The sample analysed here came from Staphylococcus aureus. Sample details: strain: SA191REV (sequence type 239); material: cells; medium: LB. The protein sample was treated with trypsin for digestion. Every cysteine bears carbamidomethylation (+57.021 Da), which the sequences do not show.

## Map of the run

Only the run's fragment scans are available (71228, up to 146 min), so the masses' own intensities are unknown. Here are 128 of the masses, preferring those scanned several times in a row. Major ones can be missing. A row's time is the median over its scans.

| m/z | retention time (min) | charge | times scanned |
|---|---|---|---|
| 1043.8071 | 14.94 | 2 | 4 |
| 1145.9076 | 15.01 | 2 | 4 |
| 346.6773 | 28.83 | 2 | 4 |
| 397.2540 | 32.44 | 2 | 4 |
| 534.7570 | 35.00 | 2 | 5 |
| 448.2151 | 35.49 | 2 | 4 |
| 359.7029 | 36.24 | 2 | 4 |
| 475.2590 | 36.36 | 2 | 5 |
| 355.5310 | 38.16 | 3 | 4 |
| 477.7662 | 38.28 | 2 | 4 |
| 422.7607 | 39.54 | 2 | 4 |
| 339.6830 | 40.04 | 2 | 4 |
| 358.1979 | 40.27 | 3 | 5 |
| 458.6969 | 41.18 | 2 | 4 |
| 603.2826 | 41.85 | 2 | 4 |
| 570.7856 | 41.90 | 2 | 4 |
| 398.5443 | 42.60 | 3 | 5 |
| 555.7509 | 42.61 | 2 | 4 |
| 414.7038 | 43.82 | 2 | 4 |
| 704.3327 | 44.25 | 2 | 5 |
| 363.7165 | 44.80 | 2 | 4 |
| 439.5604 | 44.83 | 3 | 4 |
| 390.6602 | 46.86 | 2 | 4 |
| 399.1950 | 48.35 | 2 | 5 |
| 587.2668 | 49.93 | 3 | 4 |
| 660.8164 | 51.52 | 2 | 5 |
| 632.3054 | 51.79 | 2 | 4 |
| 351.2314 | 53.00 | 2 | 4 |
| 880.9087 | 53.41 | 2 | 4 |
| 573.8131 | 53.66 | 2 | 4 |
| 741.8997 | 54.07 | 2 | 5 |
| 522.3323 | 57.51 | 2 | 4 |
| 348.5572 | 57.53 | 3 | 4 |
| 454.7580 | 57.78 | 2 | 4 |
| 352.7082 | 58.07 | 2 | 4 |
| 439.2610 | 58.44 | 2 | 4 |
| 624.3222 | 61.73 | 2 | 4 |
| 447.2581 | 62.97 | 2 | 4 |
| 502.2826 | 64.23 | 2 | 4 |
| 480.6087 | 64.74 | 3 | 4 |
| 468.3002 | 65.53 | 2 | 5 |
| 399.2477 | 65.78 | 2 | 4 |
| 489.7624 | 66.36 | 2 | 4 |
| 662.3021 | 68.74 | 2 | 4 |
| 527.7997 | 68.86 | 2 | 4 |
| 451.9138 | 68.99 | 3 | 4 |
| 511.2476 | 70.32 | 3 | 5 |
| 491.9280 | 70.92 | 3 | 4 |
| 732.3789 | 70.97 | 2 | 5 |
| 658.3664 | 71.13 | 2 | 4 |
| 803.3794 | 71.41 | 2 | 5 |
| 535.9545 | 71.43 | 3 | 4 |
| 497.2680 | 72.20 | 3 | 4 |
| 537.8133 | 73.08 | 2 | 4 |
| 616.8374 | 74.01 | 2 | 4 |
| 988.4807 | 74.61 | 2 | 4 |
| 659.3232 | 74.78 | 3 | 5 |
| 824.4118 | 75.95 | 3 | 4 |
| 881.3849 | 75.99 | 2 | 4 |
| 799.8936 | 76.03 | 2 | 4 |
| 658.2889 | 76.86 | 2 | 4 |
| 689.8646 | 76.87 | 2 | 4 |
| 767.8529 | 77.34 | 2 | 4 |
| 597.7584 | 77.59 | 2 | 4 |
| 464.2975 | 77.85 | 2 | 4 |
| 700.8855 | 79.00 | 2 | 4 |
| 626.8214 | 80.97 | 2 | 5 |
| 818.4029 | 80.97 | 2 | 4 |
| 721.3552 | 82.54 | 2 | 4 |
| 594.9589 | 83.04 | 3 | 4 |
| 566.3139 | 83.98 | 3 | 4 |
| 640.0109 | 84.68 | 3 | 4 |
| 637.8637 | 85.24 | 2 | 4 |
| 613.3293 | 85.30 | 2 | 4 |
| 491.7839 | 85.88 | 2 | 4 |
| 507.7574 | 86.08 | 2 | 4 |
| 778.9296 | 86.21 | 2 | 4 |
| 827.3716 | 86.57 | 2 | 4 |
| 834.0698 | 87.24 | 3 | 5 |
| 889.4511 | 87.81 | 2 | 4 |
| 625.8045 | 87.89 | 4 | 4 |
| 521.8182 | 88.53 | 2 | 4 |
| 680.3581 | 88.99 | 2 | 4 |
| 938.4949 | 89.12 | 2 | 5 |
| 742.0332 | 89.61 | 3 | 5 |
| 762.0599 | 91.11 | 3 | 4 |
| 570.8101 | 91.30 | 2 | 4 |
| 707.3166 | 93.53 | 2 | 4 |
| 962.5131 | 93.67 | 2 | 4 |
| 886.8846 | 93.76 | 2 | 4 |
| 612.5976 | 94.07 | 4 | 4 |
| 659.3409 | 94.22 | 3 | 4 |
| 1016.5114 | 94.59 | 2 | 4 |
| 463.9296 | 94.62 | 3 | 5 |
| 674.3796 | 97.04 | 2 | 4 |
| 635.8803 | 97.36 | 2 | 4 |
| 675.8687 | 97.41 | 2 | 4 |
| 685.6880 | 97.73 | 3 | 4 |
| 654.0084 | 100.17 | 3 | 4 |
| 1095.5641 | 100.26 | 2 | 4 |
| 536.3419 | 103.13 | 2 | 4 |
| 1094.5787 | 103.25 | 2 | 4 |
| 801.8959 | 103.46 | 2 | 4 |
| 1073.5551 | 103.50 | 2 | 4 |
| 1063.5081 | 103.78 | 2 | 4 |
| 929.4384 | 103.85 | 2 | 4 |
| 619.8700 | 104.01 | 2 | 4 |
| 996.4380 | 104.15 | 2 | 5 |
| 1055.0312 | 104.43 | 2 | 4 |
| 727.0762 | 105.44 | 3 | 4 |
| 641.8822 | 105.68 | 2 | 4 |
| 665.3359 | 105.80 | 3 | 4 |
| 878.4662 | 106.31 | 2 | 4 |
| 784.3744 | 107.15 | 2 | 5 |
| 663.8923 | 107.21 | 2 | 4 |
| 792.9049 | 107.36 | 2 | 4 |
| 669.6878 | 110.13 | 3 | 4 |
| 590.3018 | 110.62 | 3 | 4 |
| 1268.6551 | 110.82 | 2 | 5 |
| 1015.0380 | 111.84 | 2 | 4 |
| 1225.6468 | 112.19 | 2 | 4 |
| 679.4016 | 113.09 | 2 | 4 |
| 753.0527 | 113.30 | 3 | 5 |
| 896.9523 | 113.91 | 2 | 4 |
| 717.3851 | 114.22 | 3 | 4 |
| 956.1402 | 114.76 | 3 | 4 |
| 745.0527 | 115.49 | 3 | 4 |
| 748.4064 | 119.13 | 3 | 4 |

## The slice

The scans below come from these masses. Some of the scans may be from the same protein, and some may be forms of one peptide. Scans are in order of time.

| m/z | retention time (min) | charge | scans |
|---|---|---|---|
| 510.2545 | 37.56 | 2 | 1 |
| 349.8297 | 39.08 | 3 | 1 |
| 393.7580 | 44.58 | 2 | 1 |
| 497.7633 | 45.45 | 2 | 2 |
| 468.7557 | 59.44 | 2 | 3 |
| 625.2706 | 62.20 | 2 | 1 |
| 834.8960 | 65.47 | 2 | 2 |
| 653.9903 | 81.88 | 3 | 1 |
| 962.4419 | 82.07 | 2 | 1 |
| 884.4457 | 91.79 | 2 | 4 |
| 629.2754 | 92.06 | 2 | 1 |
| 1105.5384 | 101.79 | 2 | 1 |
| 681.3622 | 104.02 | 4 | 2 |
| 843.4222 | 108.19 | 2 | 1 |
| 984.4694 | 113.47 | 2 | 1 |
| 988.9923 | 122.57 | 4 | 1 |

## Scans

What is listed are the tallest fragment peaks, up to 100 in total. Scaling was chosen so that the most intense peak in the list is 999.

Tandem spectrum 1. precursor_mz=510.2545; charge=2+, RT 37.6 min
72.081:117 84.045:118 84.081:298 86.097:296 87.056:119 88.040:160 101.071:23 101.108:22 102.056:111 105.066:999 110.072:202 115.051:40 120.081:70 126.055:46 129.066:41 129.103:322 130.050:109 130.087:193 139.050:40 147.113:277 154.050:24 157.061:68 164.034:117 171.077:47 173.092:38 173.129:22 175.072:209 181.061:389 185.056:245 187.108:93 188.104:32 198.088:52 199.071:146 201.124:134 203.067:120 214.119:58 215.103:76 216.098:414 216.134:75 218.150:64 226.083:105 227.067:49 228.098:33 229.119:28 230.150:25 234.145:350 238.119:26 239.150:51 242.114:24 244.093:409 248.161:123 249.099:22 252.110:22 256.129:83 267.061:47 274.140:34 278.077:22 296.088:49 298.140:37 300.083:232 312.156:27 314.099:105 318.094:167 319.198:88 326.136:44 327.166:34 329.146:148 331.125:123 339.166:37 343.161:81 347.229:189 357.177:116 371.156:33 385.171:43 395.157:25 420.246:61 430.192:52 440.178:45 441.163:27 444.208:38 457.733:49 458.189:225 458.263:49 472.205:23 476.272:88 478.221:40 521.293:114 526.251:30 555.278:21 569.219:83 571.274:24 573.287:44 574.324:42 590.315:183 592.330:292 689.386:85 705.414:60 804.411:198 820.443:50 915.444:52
Top candidate: SQDVNELSK (prob. 99%)
Fragment assignments:
mz,ion
72.081,V immonium
84.045,E-H2O immonium
84.081,K-NH3 immonium
86.097,L/I immonium
87.056,N immonium
88.040,D immonium
101.071,Q immonium
101.108,K immonium
102.056,E immonium
129.103,y1-H2O
130.087,y1-NH3
147.113,y1
188.104,a2
198.088,b2-H2O
199.071,b2-NH3
216.098,b2
216.134,y2-H2O
234.145,y2
314.099,b3-NH3
329.146,internal DVN
331.125,b3
339.166,internal NEL-H2O
343.161,internal QDV
347.229,y3
357.177,internal NEL
430.192,b4
444.208,internal NELS
457.733,y8-H2O^2+
458.189,internal DVNE
458.263,y4-H2O
476.272,y4
573.287,y5-NH3
590.315,y5
689.386,y6
804.411,y7
915.444,y8-NH3

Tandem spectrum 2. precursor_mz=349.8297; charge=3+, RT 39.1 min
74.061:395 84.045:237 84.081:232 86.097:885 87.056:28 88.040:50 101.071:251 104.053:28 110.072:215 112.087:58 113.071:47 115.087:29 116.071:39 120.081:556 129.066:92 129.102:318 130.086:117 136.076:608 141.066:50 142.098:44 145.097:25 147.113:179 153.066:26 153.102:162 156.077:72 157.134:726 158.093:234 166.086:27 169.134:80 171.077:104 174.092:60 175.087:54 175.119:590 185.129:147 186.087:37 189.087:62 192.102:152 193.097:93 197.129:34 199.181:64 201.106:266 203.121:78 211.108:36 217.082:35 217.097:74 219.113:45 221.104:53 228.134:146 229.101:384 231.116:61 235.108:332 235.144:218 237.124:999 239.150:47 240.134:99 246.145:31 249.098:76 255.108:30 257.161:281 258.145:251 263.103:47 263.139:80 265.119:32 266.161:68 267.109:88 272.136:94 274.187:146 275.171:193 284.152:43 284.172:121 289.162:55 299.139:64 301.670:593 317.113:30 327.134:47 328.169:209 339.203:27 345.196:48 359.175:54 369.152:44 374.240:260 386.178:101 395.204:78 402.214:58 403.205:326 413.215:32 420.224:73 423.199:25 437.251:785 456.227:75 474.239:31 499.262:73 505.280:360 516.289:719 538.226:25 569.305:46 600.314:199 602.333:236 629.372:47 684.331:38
Top candidate: TDFDGVEHK (prob. 90%)
Fragment assignments:
mz,ion
74.061,y1^2+
84.045,E-H2O immonium
84.081,K-NH3 immonium
88.040,D immonium
110.072,H immonium
120.081,F immonium
129.102,y1-H2O
130.086,y1-NH3
147.113,y1
189.087,a2
217.082,b2
266.161,y2-H2O
284.172,y2
395.204,y3-H2O
413.215,y3
569.305,y5
684.331,y6

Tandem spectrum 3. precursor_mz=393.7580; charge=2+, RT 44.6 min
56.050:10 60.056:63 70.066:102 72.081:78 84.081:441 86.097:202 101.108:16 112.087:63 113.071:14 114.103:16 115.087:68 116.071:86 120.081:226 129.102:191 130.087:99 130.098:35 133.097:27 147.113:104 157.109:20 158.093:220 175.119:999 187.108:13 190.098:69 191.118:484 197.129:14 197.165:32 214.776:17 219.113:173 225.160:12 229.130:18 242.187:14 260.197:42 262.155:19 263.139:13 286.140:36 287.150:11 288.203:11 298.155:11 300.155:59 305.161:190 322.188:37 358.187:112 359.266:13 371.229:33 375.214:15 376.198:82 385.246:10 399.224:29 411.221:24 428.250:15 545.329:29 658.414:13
Top candidate: KLADVIK (prob. 90%)
Fragment assignments:
mz,ion
72.081,V immonium
84.081,K-NH3 immonium
86.097,L/I immonium
101.108,a1
129.102,y1-H2O
130.087,y1-NH3
147.113,y1
225.160,b2-NH3
242.187,b2
260.197,y2
359.266,y3
385.246,precursor-NH3^2+
411.221,b4-NH3
428.250,b4
545.329,y5
658.414,y6

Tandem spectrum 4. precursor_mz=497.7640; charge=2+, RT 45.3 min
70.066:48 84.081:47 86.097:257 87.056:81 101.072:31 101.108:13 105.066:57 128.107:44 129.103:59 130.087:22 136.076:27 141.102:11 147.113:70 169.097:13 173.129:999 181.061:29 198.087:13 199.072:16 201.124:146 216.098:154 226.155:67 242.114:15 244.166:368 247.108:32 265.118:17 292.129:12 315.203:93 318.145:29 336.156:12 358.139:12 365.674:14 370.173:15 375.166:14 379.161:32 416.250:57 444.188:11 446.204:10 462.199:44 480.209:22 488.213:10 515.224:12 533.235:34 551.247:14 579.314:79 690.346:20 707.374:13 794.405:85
Top candidate: SLSQYTAPK (prob. 99%)
Fragment assignments:
mz,ion
70.066,P immonium
84.081,K-NH3 immonium
86.097,L/I immonium
101.072,Q immonium
101.108,K immonium
129.103,y1-H2O
130.087,y1-NH3
136.076,Y immonium
141.102,internal AP-CO
147.113,y1
169.097,internal AP
173.129,a2
198.087,internal SQ-H2O
201.124,b2
216.098,internal SQ
226.155,y2-H2O
244.166,y2
247.108,internal YT-H2O
265.118,internal YT
292.129,internal QY
315.203,y3
318.145,internal YTA-H2O
336.156,internal YTA
379.161,internal SQY
416.250,y4
480.209,internal SQYT
579.314,y5
690.346,y6-NH3
707.374,y6
794.405,y7

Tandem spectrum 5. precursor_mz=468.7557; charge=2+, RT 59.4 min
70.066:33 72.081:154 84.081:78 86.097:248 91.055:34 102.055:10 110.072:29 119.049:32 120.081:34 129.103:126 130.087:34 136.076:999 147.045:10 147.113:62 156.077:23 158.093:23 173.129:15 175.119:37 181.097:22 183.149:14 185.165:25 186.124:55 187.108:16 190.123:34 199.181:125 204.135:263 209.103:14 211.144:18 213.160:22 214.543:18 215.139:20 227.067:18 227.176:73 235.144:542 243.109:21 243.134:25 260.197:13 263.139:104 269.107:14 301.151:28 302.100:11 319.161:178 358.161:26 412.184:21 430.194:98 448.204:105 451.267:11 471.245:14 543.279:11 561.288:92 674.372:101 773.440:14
Top candidate: YVLLEN(+0.98)GK (prob. 99%)
Fragment assignments:
mz,ion
72.081,V immonium
84.081,K-NH3 immonium
86.097,L/I immonium
102.055,E immonium
129.103,y1-H2O
130.087,y1-NH3
136.076,Y immonium
147.113,y1
185.165,internal VL-CO
186.124,y2-H2O
187.108,y2-NH3
199.181,internal LL-CO
204.135,y2
213.160,internal VL
215.139,internal LE-CO
227.176,internal LL
235.144,a2
243.134,internal LE
263.139,b2
301.151,y3-H2O
302.100,internal EN(+0.98)G
319.161,y3
358.161,internal LEN(+0.98)
430.194,y4-H2O
448.204,y4
471.245,internal LLEN(+0.98)
543.279,y5-H2O
561.288,y5
674.372,y6
773.440,y7

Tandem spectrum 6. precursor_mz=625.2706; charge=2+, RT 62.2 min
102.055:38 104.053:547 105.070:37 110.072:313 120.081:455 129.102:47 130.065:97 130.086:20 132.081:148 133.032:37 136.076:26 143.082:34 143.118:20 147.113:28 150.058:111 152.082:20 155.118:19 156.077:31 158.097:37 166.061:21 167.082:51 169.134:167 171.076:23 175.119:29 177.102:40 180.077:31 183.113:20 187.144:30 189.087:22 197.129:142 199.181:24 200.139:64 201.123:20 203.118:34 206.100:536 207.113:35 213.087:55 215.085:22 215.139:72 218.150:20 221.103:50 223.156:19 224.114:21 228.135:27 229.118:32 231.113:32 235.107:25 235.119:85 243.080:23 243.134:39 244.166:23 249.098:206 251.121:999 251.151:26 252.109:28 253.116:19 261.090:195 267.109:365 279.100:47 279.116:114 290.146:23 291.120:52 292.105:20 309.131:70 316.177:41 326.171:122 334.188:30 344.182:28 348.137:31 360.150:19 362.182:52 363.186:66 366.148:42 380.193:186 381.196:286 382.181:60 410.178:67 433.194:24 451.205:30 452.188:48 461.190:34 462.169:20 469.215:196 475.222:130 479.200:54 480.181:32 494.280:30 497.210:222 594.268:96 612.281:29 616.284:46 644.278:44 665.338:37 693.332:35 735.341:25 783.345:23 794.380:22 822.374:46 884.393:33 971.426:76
Top candidate: MFSTGNHPVEM (prob. 85%); else anything else (prob. 15%)
Fragment assignments:
mz,ion
102.055,E immonium
104.053,M immonium
110.072,H immonium
120.081,F immonium
150.058,y1
251.121,a2
261.090,y2-H2O
279.100,y2
279.116,b2
309.131,internal GNH
326.171,internal PVE
334.188,internal HPV
348.137,b3-H2O
360.150,internal STGN
366.148,b3
410.178,internal TGNH
475.222,y4
594.268,y5-H2O
612.281,y5
783.345,y7
884.393,y8

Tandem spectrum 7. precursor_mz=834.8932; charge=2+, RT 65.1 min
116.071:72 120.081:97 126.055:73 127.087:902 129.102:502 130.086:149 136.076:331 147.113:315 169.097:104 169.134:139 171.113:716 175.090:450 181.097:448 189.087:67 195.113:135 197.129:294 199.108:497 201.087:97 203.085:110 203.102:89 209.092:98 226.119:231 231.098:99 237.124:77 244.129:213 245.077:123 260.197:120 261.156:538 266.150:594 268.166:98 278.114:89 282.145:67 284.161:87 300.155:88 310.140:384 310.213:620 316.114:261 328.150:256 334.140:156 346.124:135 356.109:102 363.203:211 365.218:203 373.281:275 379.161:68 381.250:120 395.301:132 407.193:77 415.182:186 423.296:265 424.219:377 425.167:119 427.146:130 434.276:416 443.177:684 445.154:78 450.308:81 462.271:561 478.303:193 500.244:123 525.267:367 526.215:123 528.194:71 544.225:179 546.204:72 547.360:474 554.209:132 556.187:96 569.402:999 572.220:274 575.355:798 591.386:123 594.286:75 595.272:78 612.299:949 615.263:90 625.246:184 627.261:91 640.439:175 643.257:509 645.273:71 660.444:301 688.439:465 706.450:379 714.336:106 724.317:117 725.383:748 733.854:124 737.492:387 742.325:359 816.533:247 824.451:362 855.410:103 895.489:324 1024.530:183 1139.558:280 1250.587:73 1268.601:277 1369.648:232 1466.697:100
Top candidate: AMPTEDEAVISTYNK (prob. 99%)
Fragment assignments:
mz,ion
129.102,y1-H2O
130.086,y1-NH3
136.076,Y immonium
147.113,y1
175.090,a2
203.085,b2
244.129,y2-NH3
261.156,y2
282.145,internal EAV-H2O
300.155,internal EAV
310.140,internal PTE-H2O
316.114,internal DEA
328.150,internal PTE
346.124,internal TED
379.161,internal TYN
407.193,y3-NH3
415.182,internal DEAV
424.219,y3
443.177,internal PTED
445.154,internal EDEA
525.267,y4
572.220,internal PTEDE
594.286,y5-H2O
595.272,y5-NH3
612.299,y5
643.257,internal PTEDEA
725.383,y6
733.854,y13^2+
824.451,y7
895.489,y8
1024.530,y9
1139.558,y10
1250.587,y11-H2O
1268.601,y11
1369.648,y12
1466.697,y13

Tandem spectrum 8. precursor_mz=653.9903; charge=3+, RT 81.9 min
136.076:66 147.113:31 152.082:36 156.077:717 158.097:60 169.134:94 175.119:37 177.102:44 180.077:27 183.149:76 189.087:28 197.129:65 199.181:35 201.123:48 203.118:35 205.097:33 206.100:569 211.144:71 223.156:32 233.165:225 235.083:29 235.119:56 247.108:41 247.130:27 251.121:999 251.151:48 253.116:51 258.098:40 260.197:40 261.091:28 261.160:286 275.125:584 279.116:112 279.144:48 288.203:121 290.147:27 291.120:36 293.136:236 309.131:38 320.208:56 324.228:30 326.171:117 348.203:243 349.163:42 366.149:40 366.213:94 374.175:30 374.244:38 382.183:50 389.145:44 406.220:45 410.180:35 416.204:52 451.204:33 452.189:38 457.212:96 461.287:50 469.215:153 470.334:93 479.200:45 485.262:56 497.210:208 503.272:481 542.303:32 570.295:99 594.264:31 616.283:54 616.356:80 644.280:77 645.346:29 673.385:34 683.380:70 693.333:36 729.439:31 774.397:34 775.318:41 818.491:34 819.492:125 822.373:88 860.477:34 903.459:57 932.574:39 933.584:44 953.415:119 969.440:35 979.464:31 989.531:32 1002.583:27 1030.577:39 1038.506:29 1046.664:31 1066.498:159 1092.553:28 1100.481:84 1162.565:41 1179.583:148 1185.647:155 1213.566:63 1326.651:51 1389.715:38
Relative to scan 6, this peptide measures about 710.42 Da heavier. The peaks in common include scan 6's b2 and b3. Shifted by that mass: scan 6's y1 to 860.477 (y7 here), y2 to 989.531 (y8 here), y4 to 1185.647 (y10 here).
Top candidate: MFSTGNHPVEMLLPLHH (prob. 99%)
Fragment assignments:
mz,ion
156.077,y1
251.121,a2
275.125,y2-H2O
279.116,b2
293.136,y2
309.131,internal GNH
324.228,internal LLP
326.171,internal PVE
348.203,internal PLH
349.163,internal NHP
366.149,b3
374.175,internal EML
406.220,y3
410.180,internal TGNH
457.212,internal PVEM
461.287,internal LPLH
485.262,y4-H2O
503.272,y4
570.295,internal PVEML
616.356,y5
683.380,internal PVEMLL
729.439,y6
775.318,b7
860.477,y7
989.531,y8
1100.481,b10
1185.647,y10

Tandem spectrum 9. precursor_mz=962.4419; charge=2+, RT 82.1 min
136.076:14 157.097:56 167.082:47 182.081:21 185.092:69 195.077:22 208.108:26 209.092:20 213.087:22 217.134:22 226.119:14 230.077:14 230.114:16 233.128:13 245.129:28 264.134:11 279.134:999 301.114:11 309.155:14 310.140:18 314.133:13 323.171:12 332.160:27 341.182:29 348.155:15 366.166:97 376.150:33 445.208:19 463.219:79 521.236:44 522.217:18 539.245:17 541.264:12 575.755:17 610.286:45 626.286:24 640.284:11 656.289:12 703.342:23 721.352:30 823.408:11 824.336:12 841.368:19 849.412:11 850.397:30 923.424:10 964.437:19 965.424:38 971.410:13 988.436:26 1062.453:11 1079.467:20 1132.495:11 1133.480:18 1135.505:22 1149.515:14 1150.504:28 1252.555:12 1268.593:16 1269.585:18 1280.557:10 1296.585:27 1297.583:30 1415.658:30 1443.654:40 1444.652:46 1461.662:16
Top candidate: QPTPDKAEDNAFFPSPY (prob. 90%)
Fragment assignments:
mz,ion
136.076,Y immonium
157.097,internal PS-CO
167.082,internal PS-H2O
182.081,y1
185.092,internal PS
208.108,b2-H2O
209.092,b2-NH3
213.087,internal PD
217.134,internal FP-CO
226.119,b2
230.077,internal DN
245.129,internal FP
279.134,y2
301.114,internal DNA
309.155,b3-H2O
310.140,b3-NH3
314.133,internal TPD
332.160,internal FPS
341.182,internal PDK
348.155,y3-H2O
366.166,y3
445.208,y4-H2O
463.219,y4
521.236,b5-H2O
522.217,b5-NH3
539.245,b5
541.264,internal PDKAE
575.755,b11-NH3^2+
610.286,y5
656.289,internal PDKAED
721.352,b7-NH3
841.368,y15-NH3^2+
849.412,b8-H2O
850.397,b8-NH3
964.437,b9-H2O
965.424,b9-NH3
1079.467,b10-NH3
1149.515,b11-H2O
1150.504,b11-NH3
1296.585,b12-H2O
1297.583,b12-H2O isotope
1443.654,b13-H2O
1444.652,b13-H2O isotope
1461.662,b13

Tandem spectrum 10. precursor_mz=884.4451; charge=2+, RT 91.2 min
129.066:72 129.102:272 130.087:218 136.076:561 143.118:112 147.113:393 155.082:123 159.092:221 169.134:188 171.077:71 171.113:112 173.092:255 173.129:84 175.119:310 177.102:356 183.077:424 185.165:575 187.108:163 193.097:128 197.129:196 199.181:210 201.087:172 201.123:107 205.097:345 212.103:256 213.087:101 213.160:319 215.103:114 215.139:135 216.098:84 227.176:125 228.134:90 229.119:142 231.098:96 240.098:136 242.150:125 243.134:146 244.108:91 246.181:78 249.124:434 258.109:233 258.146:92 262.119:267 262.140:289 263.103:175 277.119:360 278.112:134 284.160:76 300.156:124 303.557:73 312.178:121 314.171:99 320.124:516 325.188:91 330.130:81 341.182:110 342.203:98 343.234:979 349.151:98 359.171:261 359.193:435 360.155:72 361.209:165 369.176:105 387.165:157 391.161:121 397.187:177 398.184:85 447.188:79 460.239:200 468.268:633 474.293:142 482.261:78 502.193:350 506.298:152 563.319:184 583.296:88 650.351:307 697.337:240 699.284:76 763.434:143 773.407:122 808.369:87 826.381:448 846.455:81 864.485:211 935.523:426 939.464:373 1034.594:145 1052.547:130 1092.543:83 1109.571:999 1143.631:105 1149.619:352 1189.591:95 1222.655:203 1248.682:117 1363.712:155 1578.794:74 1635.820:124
Top candidate: EAGFDVDVATLSGYPVK (prob. 99%)
Fragment assignments:
mz,ion
129.102,y1-H2O
130.087,y1-NH3
136.076,Y immonium
147.113,y1
173.092,a2
183.077,b2-H2O
201.087,b2
240.098,b3-H2O
246.181,y2
258.109,b3
258.146,internal LSG
314.171,internal VDV
320.124,internal GFD
330.130,internal DVD
343.234,y3
359.193,internal TLSG
387.165,b4-H2O
391.161,internal AGFD
468.268,y9^2+
502.193,b5-H2O
506.298,y4
563.319,y5
650.351,y6
763.434,y7
864.485,y8
935.523,y9
1034.594,y10
1149.619,y11
1248.682,y12
1363.712,y13

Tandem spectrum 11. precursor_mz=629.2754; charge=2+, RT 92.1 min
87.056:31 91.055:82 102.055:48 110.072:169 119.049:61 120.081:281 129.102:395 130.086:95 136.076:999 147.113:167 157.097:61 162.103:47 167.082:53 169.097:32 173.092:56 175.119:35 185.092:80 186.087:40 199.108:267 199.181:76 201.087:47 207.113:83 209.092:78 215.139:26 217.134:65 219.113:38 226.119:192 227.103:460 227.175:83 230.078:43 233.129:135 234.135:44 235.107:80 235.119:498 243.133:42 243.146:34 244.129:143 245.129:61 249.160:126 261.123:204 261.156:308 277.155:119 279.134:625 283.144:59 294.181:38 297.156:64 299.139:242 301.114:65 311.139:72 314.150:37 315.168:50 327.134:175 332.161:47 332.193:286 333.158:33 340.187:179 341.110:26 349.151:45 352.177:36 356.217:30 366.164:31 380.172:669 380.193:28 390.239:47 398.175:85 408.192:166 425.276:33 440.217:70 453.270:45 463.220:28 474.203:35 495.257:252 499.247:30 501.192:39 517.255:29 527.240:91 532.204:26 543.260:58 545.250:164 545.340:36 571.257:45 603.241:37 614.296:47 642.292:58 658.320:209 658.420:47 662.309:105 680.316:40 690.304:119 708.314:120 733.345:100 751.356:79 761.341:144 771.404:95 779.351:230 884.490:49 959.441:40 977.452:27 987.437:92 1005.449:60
Top candidate: AEDNAFFPSPY (prob. 50%); else anything else (prob. 50%)
Fragment assignments:
mz,ion
87.056,N immonium
102.055,E immonium
120.081,F immonium
136.076,Y immonium
173.092,a2
201.087,b2
261.123,y2-H2O
279.134,y2
366.164,y3
463.220,y4
501.192,b5

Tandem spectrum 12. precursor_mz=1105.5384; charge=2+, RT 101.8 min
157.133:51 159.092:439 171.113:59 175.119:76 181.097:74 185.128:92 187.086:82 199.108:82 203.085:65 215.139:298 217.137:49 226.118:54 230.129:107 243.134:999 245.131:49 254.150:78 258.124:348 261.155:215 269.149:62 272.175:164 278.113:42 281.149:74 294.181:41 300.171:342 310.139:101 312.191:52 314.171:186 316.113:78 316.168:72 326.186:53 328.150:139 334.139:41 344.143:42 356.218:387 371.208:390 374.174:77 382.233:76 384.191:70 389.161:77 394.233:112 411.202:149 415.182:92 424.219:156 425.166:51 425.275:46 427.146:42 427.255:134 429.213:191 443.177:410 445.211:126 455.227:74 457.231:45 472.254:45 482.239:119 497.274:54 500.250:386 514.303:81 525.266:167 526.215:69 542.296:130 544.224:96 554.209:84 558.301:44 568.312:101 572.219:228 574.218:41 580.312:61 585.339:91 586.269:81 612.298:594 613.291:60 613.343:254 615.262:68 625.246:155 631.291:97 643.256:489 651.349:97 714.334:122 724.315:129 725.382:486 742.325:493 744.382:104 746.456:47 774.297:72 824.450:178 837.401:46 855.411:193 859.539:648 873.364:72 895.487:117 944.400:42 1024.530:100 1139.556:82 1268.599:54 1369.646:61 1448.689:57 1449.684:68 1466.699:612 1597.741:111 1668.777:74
Compared with scan 7, the neutral mass is about 541.29 Da heavier. The peaks in common include that scan's y6, y7, y8, y9, y10, y11, y12 and y13.
Top candidate: LELWAMPTEDEAVISTYNK (prob. 99%)
Fragment assignments:
mz,ion
159.092,W immonium
215.139,a2
243.134,b2
261.155,y2
310.139,internal PTE-H2O
316.113,internal DEA
328.150,internal PTE
356.218,b3
371.208,internal LWA
389.161,internal WAM
411.202,internal ELW-H2O
415.182,internal DEAV
424.219,y3
429.213,internal ELW
443.177,internal PTED
500.250,internal ELWA
514.303,a4
525.266,y4
542.296,b4
572.219,internal PTEDE
612.298,y5
643.256,internal PTEDEA
725.382,y6
824.450,y7
895.487,y8
1024.530,y9
1139.556,y10
1268.599,y11
1369.646,y12
1448.689,y13-H2O
1449.684,y13-NH3
1466.699,y13
1597.741,y14
1668.777,y15

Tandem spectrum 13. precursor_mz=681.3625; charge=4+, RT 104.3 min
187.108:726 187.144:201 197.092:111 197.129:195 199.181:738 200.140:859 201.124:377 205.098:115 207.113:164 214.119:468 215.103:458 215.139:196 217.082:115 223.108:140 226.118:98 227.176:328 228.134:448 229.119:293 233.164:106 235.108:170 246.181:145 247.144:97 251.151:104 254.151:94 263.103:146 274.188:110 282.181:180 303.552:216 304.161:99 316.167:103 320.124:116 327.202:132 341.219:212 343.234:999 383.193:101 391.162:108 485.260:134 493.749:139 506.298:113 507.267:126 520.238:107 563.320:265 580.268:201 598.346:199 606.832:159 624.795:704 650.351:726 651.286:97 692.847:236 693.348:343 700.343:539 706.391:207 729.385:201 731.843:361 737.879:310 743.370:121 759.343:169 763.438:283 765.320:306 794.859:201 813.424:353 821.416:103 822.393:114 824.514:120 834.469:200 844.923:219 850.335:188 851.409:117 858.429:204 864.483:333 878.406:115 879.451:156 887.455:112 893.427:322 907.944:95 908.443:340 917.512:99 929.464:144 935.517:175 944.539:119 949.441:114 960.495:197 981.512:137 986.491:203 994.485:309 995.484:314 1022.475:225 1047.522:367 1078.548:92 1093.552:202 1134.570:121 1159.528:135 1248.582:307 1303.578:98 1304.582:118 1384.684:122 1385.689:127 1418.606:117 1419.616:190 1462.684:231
Relative to scan 10, the neutral mass is about 954.55 Da heavier. Recurring here: that scan's y2, y3, y4, y5, y6, y7, y8 and y9.
Top candidate: LLPLHHLMEAGFDVDVATLSGYPVK (prob. 99%)
Fragment assignments:
mz,ion
199.181,a2
227.176,b2
246.181,y2
320.124,internal GFD
343.234,y3
391.162,internal AGFD
485.260,internal PLHH
506.298,y4
563.320,y5
598.346,internal PLHHL
606.832,b11^2+
650.351,y6
729.385,internal PLHHLM
737.879,b13^2+
763.438,y7
824.514,b7
844.923,b15^2+
864.483,y8
917.512,y9-H2O
935.517,y9
1134.570,y21-H2O^2+

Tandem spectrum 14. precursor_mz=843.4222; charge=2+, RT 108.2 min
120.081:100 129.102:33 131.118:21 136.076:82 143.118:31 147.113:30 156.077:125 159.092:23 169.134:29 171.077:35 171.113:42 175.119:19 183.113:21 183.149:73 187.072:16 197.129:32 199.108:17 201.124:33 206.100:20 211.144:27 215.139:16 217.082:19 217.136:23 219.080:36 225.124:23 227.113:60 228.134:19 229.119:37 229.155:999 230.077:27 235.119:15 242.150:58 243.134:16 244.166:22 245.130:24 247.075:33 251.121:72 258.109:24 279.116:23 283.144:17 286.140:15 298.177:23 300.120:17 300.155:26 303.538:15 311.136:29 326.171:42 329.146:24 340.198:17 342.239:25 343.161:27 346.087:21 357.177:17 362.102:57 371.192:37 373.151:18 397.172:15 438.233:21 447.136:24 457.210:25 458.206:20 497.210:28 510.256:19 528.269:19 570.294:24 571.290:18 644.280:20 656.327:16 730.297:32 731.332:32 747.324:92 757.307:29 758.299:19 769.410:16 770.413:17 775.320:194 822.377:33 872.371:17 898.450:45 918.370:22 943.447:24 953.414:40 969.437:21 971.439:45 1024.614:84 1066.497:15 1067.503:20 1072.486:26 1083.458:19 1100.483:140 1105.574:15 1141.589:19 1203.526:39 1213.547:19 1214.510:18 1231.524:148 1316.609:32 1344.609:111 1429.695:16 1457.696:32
Compared with scan 8, the neutral mass is about 274.12 Da lighter. The peaks in common include scan 8's b2, b7 and b10. Moved by the same mass: scan 8's y4 to 229.155 (y2 here), y5 to 342.239 (y3 here).
Top candidate: MFSTGNHPVEMLLPL (prob. 99%)
Fragment assignments:
mz,ion
120.081,F immonium
169.134,internal PV-CO
197.129,internal PV
201.124,internal VE-CO
211.144,y2-H2O
217.136,internal ML-CO
229.119,internal VE
229.155,y2
235.119,internal HP
245.130,internal ML
251.121,a2
279.116,b2
326.171,internal PVE
342.239,y3
457.210,internal PVEM
570.294,internal PVEML
747.324,a7
757.307,b7-H2O
758.299,b7-NH3
775.320,b7
872.371,b8
943.447,a9
971.439,b9
1072.486,a10
1083.458,b10-NH3
1100.483,b10
1203.526,a11
1231.524,b11
1316.609,a12
1344.609,b12
1429.695,a13
1457.696,b13

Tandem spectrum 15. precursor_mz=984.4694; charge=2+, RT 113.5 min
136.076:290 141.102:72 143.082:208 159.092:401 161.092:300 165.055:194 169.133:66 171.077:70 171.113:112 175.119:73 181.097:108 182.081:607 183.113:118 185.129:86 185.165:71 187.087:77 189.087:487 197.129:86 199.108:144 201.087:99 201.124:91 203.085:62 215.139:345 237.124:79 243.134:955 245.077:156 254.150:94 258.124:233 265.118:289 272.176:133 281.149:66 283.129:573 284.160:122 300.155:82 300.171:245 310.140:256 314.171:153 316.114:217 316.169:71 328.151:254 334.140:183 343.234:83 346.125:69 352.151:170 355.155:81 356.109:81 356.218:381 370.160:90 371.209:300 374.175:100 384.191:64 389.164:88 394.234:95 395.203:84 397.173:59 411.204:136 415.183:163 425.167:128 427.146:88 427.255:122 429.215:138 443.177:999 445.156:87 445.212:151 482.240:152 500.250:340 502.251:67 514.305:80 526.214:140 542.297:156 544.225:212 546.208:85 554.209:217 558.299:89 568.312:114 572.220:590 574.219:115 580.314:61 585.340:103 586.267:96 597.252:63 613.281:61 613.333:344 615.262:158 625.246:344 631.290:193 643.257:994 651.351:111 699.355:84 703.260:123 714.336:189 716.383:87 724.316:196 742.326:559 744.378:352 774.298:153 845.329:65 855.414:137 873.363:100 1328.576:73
Relative to scan 12, this peptide measures about 242.14 Da lighter. Shared peaks include that scan's b2, b3 and b4. Moved by the same mass: scan 12's y3 to 182.081 (y1 here), y4 to 283.129 (y2 here), y5 to 370.160 (y3 here).
Top candidate: LELWAMPTEDEAVISTY (prob. 99%)
Fragment assignments:
mz,ion
136.076,Y immonium
159.092,W immonium
182.081,y1
215.139,a2
243.134,b2
265.118,y2-H2O
283.129,y2
300.155,internal EAV
310.140,internal PTE-H2O
316.114,internal DEA
328.151,internal PTE
346.125,internal TED
352.151,y3-H2O
356.218,b3
370.160,y3
371.209,internal LWA
389.164,internal WAM
411.204,internal ELW-H2O
415.183,internal DEAV
429.215,internal ELW
443.177,internal PTED
445.156,internal EDEA
500.250,internal ELWA
502.251,internal LWAM
514.305,a4
542.297,b4
572.220,internal PTEDE
585.340,a5
613.333,b5
643.257,internal PTEDEA
716.383,a6
744.378,b6

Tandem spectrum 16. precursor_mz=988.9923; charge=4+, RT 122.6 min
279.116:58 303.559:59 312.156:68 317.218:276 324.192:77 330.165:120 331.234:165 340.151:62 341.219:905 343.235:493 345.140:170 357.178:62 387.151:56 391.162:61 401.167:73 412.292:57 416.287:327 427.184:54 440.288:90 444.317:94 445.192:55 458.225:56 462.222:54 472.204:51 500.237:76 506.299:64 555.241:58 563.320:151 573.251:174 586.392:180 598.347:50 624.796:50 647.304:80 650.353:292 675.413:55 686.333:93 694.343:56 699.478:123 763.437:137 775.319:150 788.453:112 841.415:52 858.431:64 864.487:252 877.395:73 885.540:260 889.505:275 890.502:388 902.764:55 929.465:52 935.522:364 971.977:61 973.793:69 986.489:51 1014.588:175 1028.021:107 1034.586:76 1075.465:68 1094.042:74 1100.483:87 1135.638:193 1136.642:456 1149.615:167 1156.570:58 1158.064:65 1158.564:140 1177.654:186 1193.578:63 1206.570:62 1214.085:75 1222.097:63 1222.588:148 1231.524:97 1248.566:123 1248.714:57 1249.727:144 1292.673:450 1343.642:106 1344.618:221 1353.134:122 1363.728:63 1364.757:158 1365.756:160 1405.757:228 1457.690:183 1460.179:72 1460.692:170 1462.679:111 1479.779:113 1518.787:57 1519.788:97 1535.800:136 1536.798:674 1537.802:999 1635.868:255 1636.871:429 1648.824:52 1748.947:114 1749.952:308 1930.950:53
Compared with scan 13, this peptide measures about 1230.52 Da heavier. The peaks in common include scan 13's y3, y4, y5, y6, y7, y8 and y9. Shifted by that mass, divided by the ion's charge: scan 13's b2 to 1457.690 (b13 here), b11^2+ to 1222.097 (b22^2+ here), b13^2+ to 1353.134 (b24^2+ here), b15^2+ to 1460.179 (b26^2+ here).
Top candidate: MFSTGNHPVEMLLPLHHLMEAGFDVDVATLSGYPVK (prob. 99%)
Fragment assignments:
mz,ion
279.116,b2
343.235,y3
391.162,internal AGFD
506.299,y4
563.320,y5
598.347,internal PLHHL
650.353,y6
763.437,y7
775.319,b7
864.487,y8
935.522,y9
973.793,b26^3+
1028.021,b18^2+
1034.586,y10
1100.483,b10
1149.615,y11
1158.064,b20^2+
1158.564,b20^2+ isotope
1193.578,b21^2+
1222.097,b22^2+
1222.588,b22^2+ isotope
1231.524,b11
1344.618,b12
1353.134,b24^2+
1363.728,y13
1457.690,b13
1460.179,b26^2+
1460.692,b26^2+ isotope
Probable co-eluting peptide: DITDQLDYEGELGIVIGK/2 at m/z 989.50, with y3 317.218, b3 330.165, y4 416.287, b4 445.192, b5 573.251, y6 586.392, b6 686.333, y7 699.478, y9 885.540, y10 1014.588, y11 1177.654, y12 1292.673, y13 1405.757

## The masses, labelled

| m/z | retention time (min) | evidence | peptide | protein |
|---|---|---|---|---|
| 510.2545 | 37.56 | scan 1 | SQDVNELSK | hchA |
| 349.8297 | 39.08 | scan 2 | TDFDGVEHK | hchA |
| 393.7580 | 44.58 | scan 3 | KLADVIK | hchA (or a close relative) |
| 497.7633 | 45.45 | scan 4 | SLSQYTAPK | hchA |
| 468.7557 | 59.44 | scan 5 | YVLLEN(+0.98)GK | hchA |
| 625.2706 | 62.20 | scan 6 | MFSTGNHPVEM | hchA |
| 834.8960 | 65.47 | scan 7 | AMPTEDEAVISTYNK | hchA |
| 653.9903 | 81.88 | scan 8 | MFSTGNHPVEMLLPLHH | hchA |
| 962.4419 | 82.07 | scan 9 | QPTPDKAEDNAFFPSPY | hchA |
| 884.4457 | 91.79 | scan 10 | EAGFDVDVATLSGYPVK | hchA |
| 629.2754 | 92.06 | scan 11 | AEDNAFFPSPY (only a guess) | hchA, if the peptide is right |
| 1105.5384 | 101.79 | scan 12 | LELWAMPTEDEAVISTYNK | hchA |
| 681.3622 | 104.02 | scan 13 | LLPLHHLMEAGFDVDVATLSGYPVK | hchA |
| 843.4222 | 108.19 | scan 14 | MFSTGNHPVEMLLPL | hchA |
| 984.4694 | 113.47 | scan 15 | LELWAMPTEDEAVISTY | hchA |
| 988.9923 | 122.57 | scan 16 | MFSTGNHPVEMLLPLHHLMEAGFDVDVATLSGYPVK | hchA |

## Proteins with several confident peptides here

- Scans 1, 2, 3, 4, 5, 6, 7, 8, 9, 10, 12, 13, 14, 15 and 16: 15 peptides of Protein/nucleic acid deglycase HchA (hchA, P64312). These scans cover residues 2-45, 64-126 and 136-142 of its 292 residues. 1 of the peptides could also come from a close relative. Scan 11 may belong here too.